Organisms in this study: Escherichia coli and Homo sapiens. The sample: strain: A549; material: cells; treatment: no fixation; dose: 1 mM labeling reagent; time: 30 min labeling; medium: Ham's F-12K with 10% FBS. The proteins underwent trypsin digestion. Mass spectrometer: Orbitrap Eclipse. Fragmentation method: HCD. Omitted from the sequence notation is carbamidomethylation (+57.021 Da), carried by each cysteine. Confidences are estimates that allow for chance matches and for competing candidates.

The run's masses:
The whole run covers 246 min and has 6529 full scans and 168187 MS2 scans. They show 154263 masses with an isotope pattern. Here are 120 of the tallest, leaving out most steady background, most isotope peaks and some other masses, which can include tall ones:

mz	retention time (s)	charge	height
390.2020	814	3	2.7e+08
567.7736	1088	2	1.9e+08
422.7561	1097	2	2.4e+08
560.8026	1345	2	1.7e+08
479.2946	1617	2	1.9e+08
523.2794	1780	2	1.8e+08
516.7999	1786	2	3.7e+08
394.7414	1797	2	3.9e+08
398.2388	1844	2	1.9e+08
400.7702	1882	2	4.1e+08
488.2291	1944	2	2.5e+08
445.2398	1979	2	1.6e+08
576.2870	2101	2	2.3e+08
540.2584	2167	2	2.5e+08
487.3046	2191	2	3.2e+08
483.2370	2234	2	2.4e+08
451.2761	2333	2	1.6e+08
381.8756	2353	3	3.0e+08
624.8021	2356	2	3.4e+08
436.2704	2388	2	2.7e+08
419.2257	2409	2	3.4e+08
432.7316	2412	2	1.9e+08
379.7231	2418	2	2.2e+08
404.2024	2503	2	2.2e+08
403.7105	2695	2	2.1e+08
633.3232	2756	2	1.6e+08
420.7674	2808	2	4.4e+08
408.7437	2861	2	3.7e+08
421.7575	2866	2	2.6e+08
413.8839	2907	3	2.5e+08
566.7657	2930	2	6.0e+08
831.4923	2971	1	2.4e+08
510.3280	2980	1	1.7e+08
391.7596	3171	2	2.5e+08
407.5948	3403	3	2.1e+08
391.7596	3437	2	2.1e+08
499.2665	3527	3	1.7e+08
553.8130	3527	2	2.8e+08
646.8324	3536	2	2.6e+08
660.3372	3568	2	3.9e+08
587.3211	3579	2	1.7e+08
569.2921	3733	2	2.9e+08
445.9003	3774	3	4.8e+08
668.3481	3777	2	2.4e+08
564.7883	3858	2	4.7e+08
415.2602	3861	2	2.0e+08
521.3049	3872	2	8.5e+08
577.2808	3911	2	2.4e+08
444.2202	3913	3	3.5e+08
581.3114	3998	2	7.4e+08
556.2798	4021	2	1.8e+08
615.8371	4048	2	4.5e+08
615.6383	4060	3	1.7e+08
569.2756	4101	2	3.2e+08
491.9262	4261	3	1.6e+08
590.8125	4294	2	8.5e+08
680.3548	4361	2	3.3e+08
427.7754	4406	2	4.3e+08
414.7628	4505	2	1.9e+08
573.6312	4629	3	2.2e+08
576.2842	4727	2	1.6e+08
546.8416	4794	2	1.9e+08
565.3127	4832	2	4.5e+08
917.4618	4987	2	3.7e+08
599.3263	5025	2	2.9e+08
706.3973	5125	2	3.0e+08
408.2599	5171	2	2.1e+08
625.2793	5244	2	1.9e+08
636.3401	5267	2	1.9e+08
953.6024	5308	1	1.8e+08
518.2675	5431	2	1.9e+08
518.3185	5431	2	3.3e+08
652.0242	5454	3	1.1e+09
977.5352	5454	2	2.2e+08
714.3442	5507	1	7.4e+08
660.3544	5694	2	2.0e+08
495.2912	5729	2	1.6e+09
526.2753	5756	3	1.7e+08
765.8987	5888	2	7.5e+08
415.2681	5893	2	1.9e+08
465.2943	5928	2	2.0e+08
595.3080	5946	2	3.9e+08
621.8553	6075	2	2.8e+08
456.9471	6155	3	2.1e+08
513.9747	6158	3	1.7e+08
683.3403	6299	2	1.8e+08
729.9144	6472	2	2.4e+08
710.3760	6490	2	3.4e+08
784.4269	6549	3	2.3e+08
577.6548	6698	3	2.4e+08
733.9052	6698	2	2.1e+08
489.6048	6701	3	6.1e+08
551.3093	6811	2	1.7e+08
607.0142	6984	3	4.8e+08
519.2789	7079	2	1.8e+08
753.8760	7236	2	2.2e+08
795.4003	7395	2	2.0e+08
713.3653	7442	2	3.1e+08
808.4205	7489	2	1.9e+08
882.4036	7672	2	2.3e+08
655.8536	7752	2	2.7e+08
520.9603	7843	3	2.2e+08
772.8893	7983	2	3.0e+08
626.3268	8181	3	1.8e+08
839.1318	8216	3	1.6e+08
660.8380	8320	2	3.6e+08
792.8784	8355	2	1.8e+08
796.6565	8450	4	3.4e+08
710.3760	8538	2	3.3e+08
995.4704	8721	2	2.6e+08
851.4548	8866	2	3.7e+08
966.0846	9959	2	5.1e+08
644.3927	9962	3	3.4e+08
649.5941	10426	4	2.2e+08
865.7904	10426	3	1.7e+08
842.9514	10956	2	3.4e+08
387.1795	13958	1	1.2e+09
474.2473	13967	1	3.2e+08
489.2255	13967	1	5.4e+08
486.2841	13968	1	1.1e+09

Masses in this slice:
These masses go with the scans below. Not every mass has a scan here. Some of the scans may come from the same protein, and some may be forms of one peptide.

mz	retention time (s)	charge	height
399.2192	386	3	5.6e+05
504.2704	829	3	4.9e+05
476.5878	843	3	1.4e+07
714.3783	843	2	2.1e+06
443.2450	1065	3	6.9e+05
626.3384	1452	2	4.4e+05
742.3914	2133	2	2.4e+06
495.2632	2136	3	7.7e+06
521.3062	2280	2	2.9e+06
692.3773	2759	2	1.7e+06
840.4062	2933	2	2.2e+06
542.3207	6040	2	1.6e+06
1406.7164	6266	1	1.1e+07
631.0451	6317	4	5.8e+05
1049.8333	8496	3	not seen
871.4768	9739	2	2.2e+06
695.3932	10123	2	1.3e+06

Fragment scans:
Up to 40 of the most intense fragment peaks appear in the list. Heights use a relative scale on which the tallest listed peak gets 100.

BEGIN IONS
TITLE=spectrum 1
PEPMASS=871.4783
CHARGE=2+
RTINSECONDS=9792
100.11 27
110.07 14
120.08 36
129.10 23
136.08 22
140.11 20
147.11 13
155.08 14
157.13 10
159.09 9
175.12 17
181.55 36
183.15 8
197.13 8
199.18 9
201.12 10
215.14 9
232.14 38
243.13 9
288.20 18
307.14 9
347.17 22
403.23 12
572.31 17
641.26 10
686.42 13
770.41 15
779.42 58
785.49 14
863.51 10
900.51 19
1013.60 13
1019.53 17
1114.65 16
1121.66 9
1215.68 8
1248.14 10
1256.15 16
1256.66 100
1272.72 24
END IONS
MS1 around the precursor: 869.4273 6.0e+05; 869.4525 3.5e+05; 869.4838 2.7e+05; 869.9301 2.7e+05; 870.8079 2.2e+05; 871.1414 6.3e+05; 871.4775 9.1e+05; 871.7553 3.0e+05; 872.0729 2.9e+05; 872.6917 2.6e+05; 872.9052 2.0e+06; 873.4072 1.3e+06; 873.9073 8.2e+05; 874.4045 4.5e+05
Matched peaks:
| m/z | ion |
|---|---|
| 157.13 | a2 |
| 175.12 | y1 |
| 232.14 | y2 |
| 347.17 | y3 |
| 686.42 | y6 |
| 770.41 | y15-18(2+) |
| 779.42 | y15(2+) |
| 785.49 | y7 |
| 900.51 | y8 |
| 1013.60 | y9 |
| 1114.65 | y10 |
| 1215.68 | y11 |
| 1272.72 | y12 |
Potential peptides: {"ALPGMGTTIDVILIN(deam)GR": "high"}

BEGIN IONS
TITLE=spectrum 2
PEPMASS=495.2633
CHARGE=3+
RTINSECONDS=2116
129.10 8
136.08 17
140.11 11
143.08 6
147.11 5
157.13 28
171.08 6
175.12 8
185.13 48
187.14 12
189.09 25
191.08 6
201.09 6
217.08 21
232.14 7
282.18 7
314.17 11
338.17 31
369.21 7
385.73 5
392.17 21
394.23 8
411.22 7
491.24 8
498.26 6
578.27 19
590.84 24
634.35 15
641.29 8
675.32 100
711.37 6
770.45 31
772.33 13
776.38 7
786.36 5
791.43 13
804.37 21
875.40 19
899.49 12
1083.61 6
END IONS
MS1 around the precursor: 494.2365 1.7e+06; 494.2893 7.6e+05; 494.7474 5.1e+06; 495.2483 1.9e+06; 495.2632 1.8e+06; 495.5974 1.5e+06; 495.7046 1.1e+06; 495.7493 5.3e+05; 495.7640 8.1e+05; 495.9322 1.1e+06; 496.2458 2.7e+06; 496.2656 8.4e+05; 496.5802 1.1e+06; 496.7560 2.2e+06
Matched peaks:
| m/z | ion |
|---|---|
| 129.10 | y1-18 |
| 147.11 | y1 |
| 189.09 | a2 |
| 217.08 | b2 |
| 369.21 | int. SPK(prop) |
| 385.73 | y6(2+) |
| 394.23 | y9(3+) |
| 411.22 | int. PK(prop)E |
| 498.26 | int. ESPK(prop) |
| 590.84 | y9(2+) |
| 634.35 | y10(2+) |
| 770.45 | y6 |
| 899.49 | y7 |
| 1083.61 | y8 |
Potential peptides: {"SESPK(prop)EPEQLRK": "fairly high"}

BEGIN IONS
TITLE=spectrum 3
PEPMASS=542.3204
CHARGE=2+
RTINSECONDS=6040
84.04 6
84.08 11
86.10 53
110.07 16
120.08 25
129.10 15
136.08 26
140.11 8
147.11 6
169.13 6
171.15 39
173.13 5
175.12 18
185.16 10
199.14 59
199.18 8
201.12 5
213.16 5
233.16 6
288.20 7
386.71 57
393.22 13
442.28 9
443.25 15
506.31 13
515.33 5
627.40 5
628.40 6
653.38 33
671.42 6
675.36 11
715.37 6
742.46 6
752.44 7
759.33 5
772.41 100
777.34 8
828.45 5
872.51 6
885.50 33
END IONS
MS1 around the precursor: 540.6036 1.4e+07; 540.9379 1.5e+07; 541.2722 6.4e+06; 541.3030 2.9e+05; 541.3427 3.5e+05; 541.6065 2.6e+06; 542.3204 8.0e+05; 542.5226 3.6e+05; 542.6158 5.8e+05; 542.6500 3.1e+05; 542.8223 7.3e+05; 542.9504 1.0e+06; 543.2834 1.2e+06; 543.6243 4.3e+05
Matched peaks:
| m/z | ion |
|---|---|
| 86.10 | imm(L/I) |
| 171.15 | a2 |
| 175.12 | y1 |
| 185.16 | int. VL-28 |
| 199.14 | b2 |
| 213.16 | int. VL |
| 288.20 | y2 |
| 386.71 | y6(2+) |
| 443.25 | y7(2+) |
| 515.33 | y4 |
| 675.36 | y5 |
| 772.41 | y6 |
| 885.50 | y7 |
Potential peptides: {"VVLPCNLLR": "high"}
Further peaks fit a co-eluting peptide: YEKPDGSPVFIAFR, charge 3, m/z 542.62; its peaks: y3 393.22, y4 506.31, y5 653.38, y6 752.44, b7 777.34

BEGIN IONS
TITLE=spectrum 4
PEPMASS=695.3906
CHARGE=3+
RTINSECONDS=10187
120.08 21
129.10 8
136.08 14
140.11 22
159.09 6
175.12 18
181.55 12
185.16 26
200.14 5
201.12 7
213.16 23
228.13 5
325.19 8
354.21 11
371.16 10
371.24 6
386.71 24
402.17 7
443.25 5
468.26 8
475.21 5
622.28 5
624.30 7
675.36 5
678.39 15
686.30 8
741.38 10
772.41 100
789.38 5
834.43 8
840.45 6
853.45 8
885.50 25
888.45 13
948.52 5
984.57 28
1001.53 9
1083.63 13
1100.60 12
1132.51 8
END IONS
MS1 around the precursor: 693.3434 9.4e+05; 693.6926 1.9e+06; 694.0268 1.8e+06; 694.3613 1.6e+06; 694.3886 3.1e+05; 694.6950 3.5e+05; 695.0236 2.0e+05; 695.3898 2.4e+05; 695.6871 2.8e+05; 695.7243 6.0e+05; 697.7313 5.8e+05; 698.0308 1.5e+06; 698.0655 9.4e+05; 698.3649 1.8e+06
Matched peaks:
| m/z | ion |
|---|---|
| 120.08 | imm(F) |
| 175.12 | y1 |
| 185.16 | a2 |
| 200.14 | int. NL-28 |
| 213.16 | b2 |
| 228.13 | int. NL |
| 371.16 | int. PTGD |
| 386.71 | y6(2+) |
| 443.25 | y7(2+) |
| 675.36 | y5 |
| 772.41 | y6 |
| 885.50 | y7 |
| 984.57 | y8 |
| 1001.53 | b9 |
| 1083.63 | y9 |
| 1100.60 | b10 |
Potential peptides: {"VIFPTGDSK(prop)VVLPCNLLR": "low"}

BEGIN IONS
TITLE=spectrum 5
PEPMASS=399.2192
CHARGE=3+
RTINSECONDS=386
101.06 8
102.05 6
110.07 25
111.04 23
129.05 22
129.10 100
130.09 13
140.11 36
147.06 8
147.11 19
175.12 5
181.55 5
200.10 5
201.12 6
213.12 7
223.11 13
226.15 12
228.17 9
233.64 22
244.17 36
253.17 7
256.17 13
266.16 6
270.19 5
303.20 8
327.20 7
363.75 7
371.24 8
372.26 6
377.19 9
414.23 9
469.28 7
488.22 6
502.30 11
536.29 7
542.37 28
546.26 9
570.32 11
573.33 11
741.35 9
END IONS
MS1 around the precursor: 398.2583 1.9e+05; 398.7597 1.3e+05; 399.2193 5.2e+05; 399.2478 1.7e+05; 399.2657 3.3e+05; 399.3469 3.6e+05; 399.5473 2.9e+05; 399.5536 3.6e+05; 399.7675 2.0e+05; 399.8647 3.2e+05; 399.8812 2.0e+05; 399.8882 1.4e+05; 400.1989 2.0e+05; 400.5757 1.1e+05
Matched peaks:
| m/z | ion |
|---|---|
| 102.05 | imm(E) |
| 110.07 | imm(H) |
| 129.10 | y1-18 |
| 130.09 | y1-17 |
| 147.11 | y1 |
| 228.17 | y2-18 |
| 266.16 | b2 |
| 303.20 | y3 |
| 377.19 | b3-18 |
| 414.23 | y4-17 |
| 502.30 | y5 |
| 573.33 | y6 |
Potential peptides: {"HKEVEAAQGVK": "high"}

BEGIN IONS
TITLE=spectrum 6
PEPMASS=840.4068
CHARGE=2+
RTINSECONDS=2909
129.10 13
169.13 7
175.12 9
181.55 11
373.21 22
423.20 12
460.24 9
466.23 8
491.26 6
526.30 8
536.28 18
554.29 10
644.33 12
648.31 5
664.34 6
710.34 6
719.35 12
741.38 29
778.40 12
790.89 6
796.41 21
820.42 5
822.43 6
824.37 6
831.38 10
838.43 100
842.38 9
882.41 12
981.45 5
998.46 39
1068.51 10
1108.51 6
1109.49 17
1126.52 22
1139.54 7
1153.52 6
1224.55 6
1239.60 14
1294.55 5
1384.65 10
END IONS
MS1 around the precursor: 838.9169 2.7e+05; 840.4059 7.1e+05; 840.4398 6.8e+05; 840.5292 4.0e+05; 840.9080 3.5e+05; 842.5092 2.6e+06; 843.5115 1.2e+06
Matched peaks:
| m/z | ion |
|---|---|
| 129.10 | y1-18 |
| 373.21 | y3 |
| 423.20 | b6-18 |
| 460.24 | y4 |
| 466.23 | int. PPPSS |
| 526.30 | a7 |
| 536.28 | b7-18 |
| 554.29 | b7 |
| 644.33 | y6 |
| 664.34 | b8-18 |
| 719.35 | y13(2+) |
| 741.38 | y7 |
| 820.42 | y8-18 |
| 824.37 | b9-18 |
| 838.43 | y8 |
| 842.38 | b9 |
| 998.46 | y9 |
| 1108.51 | y10-18 |
| 1109.49 | y10-17 |
| 1126.52 | y10 |
| 1239.60 | y11 |
Potential peptides: {"AGGGPTLQCPPPSSPEK": "high"}

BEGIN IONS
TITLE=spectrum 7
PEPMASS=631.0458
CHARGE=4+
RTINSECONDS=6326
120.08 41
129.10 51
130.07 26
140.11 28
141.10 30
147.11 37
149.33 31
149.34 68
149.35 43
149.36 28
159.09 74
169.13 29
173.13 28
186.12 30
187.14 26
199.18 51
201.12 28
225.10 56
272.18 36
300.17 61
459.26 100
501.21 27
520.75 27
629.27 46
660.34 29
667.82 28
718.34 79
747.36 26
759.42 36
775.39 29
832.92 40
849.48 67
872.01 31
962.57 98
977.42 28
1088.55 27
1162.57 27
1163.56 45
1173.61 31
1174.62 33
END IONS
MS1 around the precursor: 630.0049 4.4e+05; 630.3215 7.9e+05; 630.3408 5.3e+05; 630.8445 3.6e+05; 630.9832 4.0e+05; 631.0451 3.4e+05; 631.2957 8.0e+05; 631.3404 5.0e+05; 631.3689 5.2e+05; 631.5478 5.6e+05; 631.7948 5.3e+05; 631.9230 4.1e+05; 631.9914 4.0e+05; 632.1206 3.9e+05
Matched peaks:
| m/z | ion |
|---|---|
| 120.08 | imm(F) |
| 129.10 | y1-18 |
| 147.11 | y1 |
| 159.09 | imm(W) |
| 225.10 | b2 |
| 459.26 | y4 |
| 501.21 | b4 |
| 629.27 | b5 |
| 667.82 | y11(2+) |
| 718.34 | y12(2+) |
Potential peptides: {"SHFEQWGTLTDCVVMRDPNTK": "fairly high"}

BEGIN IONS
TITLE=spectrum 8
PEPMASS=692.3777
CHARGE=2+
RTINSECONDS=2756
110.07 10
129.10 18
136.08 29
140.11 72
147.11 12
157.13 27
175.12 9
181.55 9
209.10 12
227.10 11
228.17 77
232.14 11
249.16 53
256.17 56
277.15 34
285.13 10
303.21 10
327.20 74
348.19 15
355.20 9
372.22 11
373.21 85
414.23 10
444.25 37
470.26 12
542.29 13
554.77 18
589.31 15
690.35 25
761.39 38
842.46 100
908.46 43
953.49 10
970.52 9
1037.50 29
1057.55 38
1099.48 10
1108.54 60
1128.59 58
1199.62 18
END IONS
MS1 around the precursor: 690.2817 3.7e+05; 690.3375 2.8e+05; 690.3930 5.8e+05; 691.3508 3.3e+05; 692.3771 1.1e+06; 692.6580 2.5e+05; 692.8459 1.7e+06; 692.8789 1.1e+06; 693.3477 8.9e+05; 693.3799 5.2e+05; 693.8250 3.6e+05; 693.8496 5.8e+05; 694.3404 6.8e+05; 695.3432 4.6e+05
Matched peaks:
| m/z | ion |
|---|---|
| 129.10 | y1-18 |
| 147.11 | y1 |
| 157.13 | a1 |
| 227.10 | int. PE |
| 228.17 | a2 |
| 256.17 | b2 |
| 327.20 | b3 |
| 355.20 | y3-18 |
| 373.21 | y3 |
| 414.23 | b4 |
| 444.25 | y4 |
| 470.26 | int. PTSLA |
| 542.29 | b5 |
| 842.46 | y8 |
| 953.49 | y9-17 |
| 970.52 | y9 |
| 1057.55 | y10 |
| 1128.59 | y11 |
| 1199.62 | y12 |
Potential peptides: {"K(prop)AASQPTSLAPEK": "fairly high"}

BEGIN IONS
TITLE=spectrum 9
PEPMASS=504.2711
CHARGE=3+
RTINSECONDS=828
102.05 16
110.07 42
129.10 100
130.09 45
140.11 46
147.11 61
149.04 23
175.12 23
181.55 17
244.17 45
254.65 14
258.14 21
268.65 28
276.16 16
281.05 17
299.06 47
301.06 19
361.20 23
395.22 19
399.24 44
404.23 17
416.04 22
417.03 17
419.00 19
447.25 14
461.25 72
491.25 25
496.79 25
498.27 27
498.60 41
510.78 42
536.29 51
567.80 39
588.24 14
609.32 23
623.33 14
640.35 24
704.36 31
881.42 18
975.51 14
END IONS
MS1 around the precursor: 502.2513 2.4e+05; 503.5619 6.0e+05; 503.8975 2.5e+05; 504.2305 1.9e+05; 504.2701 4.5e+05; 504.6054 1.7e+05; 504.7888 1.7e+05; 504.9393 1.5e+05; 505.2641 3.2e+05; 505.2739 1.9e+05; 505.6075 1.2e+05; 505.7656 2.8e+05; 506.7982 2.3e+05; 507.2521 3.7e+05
Matched peaks:
| m/z | ion |
|---|---|
| 102.05 | imm(E) |
| 110.07 | imm(H) |
| 129.10 | y1-18 |
| 130.09 | y1-17 |
| 147.11 | y1 |
| 258.14 | y2-18 |
| 268.65 | b4(2+) |
| 276.16 | y2 |
| 395.22 | b6-18(2+) |
| 399.24 | b3 |
| 404.23 | b6(2+) |
| 461.25 | b7(2+) |
| 491.25 | y4 |
| 498.27 | prec-18(3+) |
| 498.60 | prec-17(3+) |
| 510.78 | b8(2+) |
| 536.29 | b4 |
| 567.80 | b9(2+) |
| 609.32 | b10-18(2+) |
| 623.33 | b5 |
| 704.36 | y6 |
| 975.51 | y8 |
Potential peptides: {"RLEHSK(prop)NVNTEK": "fairly high"}

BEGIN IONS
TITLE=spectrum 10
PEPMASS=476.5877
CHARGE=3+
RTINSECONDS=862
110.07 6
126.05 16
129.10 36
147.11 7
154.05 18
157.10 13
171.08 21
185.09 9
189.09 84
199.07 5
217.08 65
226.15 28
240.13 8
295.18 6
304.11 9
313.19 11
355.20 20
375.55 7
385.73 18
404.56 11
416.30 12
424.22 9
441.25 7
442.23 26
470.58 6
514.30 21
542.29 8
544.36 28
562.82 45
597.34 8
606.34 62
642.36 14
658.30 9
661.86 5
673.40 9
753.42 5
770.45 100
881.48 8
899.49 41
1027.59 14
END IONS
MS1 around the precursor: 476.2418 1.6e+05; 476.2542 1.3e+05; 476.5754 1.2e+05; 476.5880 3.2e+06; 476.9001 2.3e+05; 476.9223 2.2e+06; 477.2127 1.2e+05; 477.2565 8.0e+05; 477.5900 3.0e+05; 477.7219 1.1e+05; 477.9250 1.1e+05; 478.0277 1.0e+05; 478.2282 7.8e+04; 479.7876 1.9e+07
Relative to scan 2, this peptide measures about 56.03 Da lighter. Recurring here: scan 2's b2, y1, y6, y6(2+) and y7. Moved by the same mass, divided by the ion's charge: that scan's y8 to 1027.59, y9(2+) to 562.82, y9(3+) to 375.55, y10(2+) to 606.34.
Matched peaks:
| m/z | ion |
|---|---|
| 129.10 | y1-18 |
| 147.11 | y1 |
| 157.10 | int. SP-28 |
| 185.09 | int. SP |
| 189.09 | a2 |
| 199.07 | b2-18 |
| 217.08 | b2 |
| 226.15 | int. PK |
| 295.18 | int. SPK-18 |
| 304.11 | b3 |
| 313.19 | int. SPK |
| 355.20 | int. PKE |
| 375.55 | y9(3+) |
| 385.73 | y6(2+) |
| 404.56 | y10(3+) |
| 416.30 | y3 |
| 441.25 | y7-18(2+) |
| 442.23 | int. ESPK |
| 470.58 | prec-18(3+) |
| 514.30 | y8(2+) |
| 544.36 | y4 |
| 562.82 | y9(2+) |
| 597.34 | y10-18(2+) |
| 606.34 | y10(2+) |
| 658.30 | b6 |
| 661.86 | y11-18(2+) |
| 673.40 | y5 |
| 753.42 | y6-17 |
| 770.45 | y6 |
| 881.48 | y7-18 |
| 899.49 | y7 |
| 1027.59 | y8 |
Potential peptides: {"SESPKEPEQLRK": "high"}

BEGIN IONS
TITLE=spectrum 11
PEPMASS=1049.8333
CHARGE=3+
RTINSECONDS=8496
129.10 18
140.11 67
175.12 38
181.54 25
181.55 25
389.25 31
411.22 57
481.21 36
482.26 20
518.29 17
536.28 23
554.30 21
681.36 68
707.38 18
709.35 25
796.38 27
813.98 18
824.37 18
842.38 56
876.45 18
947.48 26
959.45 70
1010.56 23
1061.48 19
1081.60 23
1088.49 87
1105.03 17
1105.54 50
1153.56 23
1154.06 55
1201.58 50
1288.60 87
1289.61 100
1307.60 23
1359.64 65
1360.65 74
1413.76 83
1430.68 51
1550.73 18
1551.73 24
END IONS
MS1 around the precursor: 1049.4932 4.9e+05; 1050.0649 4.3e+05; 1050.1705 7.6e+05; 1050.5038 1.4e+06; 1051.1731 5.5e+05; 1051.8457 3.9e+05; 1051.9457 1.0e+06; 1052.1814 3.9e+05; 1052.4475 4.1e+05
Matched peaks:
| m/z | ion |
|---|---|
| 175.12 | y1 |
| 389.25 | y3 |
| 411.22 | int. PEK(prop) |
| 482.26 | int. PEK(prop)A |
| 518.29 | y4 |
| 536.28 | b7-18 |
| 554.30 | b7 |
| 681.36 | y5 |
| 796.38 | y6 |
| 824.37 | b9-18 |
| 842.38 | b9 |
| 959.45 | y7 |
| 1088.49 | y8 |
| 1105.03 | y19(2+) |
| 1153.56 | y20(2+) |
| 1154.06 | y20(2+)+i |
| 1201.58 | y9 |
| 1288.60 | y10 |
| 1289.61 | y10+i |
| 1307.60 | b14 |
| 1359.64 | y11 |
| 1360.65 | y11+i |
| 1430.68 | y12 |
Potential peptides: {"AGGGPTLQCPPPSSPEK(prop)AASLEYDYETIR": "fairly high"}

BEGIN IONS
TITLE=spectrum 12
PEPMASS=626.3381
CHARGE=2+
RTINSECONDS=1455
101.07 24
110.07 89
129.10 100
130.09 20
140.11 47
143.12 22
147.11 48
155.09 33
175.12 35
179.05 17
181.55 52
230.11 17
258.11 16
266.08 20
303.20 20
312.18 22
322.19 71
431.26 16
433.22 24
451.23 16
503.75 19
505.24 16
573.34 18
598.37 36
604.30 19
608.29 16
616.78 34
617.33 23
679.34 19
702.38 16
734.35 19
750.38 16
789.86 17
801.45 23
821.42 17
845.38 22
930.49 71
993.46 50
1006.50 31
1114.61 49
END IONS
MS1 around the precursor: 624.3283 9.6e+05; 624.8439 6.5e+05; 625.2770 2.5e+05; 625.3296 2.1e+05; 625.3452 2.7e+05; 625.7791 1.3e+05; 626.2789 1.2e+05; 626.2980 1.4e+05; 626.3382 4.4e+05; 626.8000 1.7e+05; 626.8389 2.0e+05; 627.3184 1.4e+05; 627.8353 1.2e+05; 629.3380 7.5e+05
Relative to scan 5, the neutral mass is about 56.03 Da heavier. Shared peaks include that scan's y1, y3 and y6. Moved by the same mass: that scan's b2 to 322.19.
Matched peaks:
| m/z | ion |
|---|---|
| 101.07 | imm(Q) |
| 110.07 | imm(H) |
| 129.10 | y1-18 |
| 130.09 | y1-17 |
| 147.11 | y1 |
| 303.20 | y3 |
| 322.19 | b2 |
| 431.26 | y4 |
| 433.22 | b3-18 |
| 451.23 | b3 |
| 503.75 | b9(2+) |
| 573.34 | y6 |
| 617.33 | prec-18(2+) |
| 679.34 | b5 |
| 702.38 | y7 |
| 750.38 | b6 |
| 801.45 | y8 |
| 821.42 | b7 |
| 930.49 | y9 |
| 1006.50 | b9 |
| 1114.61 | y10 |
Potential peptides: {"HK(prop)EVEAAQGVK": "fairly high"}

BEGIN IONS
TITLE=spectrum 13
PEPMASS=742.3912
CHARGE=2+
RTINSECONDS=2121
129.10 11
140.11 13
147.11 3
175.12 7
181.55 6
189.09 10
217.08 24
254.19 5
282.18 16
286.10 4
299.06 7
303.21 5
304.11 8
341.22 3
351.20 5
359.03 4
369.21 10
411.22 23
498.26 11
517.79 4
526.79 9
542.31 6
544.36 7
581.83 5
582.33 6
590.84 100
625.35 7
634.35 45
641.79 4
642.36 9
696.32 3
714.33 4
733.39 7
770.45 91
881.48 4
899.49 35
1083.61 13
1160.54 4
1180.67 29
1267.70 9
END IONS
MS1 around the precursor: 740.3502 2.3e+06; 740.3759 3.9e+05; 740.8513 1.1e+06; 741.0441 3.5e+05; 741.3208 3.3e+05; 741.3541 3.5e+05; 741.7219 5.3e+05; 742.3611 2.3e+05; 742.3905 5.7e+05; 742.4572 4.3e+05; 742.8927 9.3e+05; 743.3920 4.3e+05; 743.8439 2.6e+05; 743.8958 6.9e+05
The same neutral mass as scan 2, in a different charge state and at about the same time. The peaks in common include that scan's b2, y1, y6, y7, y8, y9(2+) and y10(2+).
Matched peaks:
| m/z | ion |
|---|---|
| 129.10 | y1-18 |
| 147.11 | y1 |
| 189.09 | a2 |
| 217.08 | b2 |
| 254.19 | int. PK(prop)-28 |
| 282.18 | int. PK(prop) |
| 286.10 | b3-18 |
| 303.21 | y2 |
| 304.11 | b3 |
| 351.20 | int. SPK(prop)-18 |
| 369.21 | int. SPK(prop) |
| 411.22 | int. PK(prop)E |
| 498.26 | int. ESPK(prop) |
| 542.31 | y8(2+) |
| 544.36 | y4 |
| 581.83 | y9-18(2+) |
| 582.33 | y9-17(2+) |
| 590.84 | y9(2+) |
| 625.35 | y10-18(2+) |
| 634.35 | y10(2+) |
| 696.32 | b6-18 |
| 714.33 | b6 |
| 733.39 | prec-18(2+) |
| 770.45 | y6 |
| 881.48 | y7-18 |
| 899.49 | y7 |
| 1083.61 | y8 |
| 1180.67 | y9 |
| 1267.70 | y10 |
Potential peptides: {"SESPK(prop)EPEQLRK": "fairly high"}

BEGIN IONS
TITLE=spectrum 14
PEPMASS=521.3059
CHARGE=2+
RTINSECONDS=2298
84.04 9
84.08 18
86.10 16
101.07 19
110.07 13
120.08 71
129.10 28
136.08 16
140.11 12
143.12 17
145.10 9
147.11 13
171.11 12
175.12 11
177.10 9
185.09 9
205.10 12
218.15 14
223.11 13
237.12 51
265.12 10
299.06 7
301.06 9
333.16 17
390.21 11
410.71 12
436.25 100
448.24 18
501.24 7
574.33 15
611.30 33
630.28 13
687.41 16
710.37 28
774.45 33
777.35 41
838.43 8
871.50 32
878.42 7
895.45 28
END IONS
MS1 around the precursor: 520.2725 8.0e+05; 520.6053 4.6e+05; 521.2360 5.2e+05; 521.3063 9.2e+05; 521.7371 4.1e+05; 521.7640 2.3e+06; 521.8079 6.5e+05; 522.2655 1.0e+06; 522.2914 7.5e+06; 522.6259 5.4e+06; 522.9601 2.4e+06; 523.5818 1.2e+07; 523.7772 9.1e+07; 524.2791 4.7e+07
Matched peaks:
| m/z | ion |
|---|---|
| 84.04 | imm(Q-17) |
| 86.10 | imm(L/I) |
| 101.07 | imm(Q) |
| 143.12 | a2 |
| 171.11 | b2 |
| 175.12 | y1 |
| 390.21 | y3 |
| 436.25 | y7(2+) |
| 574.33 | y4 |
| 687.41 | y5 |
| 774.45 | y6 |
| 871.50 | y7 |
Potential peptides: {"VAPSLK(prop)SQR": "fairly high"}

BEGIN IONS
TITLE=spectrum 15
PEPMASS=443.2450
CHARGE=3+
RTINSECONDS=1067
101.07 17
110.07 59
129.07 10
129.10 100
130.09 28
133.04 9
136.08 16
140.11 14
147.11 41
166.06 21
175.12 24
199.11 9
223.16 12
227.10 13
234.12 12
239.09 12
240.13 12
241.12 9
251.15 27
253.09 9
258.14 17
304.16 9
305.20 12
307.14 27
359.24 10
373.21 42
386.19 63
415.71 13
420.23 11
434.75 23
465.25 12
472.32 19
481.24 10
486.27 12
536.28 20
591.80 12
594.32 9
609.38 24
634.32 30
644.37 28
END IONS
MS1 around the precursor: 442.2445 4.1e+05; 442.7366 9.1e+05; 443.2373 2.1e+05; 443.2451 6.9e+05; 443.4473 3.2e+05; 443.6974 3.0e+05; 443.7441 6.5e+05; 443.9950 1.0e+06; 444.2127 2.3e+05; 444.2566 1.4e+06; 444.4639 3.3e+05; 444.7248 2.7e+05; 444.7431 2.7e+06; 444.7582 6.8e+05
Relative to scan 8, this peptide measures about 56.03 Da lighter. Recurring here: that scan's y1 and y3. Shifted by that mass: that scan's b5 to 486.27.
Matched peaks:
| m/z | ion |
|---|---|
| 101.07 | imm(Q) |
| 129.10 | y1-18 |
| 130.09 | y1-17 |
| 147.11 | y1 |
| 258.14 | y2-18 |
| 373.21 | y3 |
| 486.27 | b5 |
| 591.80 | y12-17(2+) |
| 644.37 | y6 |
Potential peptides: {"KAASQPTSLAPEK": "fairly high"}

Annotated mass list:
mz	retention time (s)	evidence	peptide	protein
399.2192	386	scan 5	HKEVEAAQGVK	EIF5B
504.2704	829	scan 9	RLEHSK(prop)NVNTEK	EIF5B
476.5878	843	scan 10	SESPKEPEQLRK	HNRNPA1 (or a close relative)
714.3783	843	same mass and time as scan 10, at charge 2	SESPKEPEQLRK	HNRNPA1 (or a close relative)
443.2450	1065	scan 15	KAASQPTSLAPEK	MBOAT7
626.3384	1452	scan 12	HK(prop)EVEAAQGVK	EIF5B
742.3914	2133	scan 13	SESPK(prop)EPEQLRK	HNRNPA1 (or a close relative)
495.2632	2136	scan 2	SESPK(prop)EPEQLRK	HNRNPA1 (or a close relative)
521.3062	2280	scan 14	VAPSLK(prop)SQR	LMAN1
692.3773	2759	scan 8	K(prop)AASQPTSLAPEK	MBOAT7
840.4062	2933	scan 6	AGGGPTLQCPPPSSPEK	MBOAT7
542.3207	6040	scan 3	VVLPCNLLR	POLR2A
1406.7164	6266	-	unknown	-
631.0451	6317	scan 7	SHFEQWGTLTDCVVMRDPNTK	HNRNPA1 (or a close relative)
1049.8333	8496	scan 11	AGGGPTLQCPPPSSPEK(prop)AASLEYDYETIR	MBOAT7
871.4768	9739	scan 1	ALPGMGTTIDVILIN(deam)GR	EIF5B
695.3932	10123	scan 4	VIFPTGDSK(prop)VVLPCNLLR (only a guess)	POLR2A, if the peptide is right

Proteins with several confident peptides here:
- Scans 1, 5, 9 and 12: 3 peptides of Eukaryotic translation initiation factor 5B (EIF5B, O60841). These scans cover residues 617-628, 865-881 and 922-932 of its 1220 residues.
- Scans 2, 7, 10 and 13: 2 peptides of Heterogeneous nuclear ribonucleoprotein A1 (HNRNPA1, P09651). These scans cover residues 4-15 and 32-52 of its 372 residues. Each could also come from a close relative.
- Scans 6, 8, 11 and 15: 3 peptides of Membrane-bound acylglycerophosphatidylinositol O-acyltransferase MBOAT7 (MBOAT7, Q96N66). These scans cover residues 272-300 and 456-468 of its 472 residues.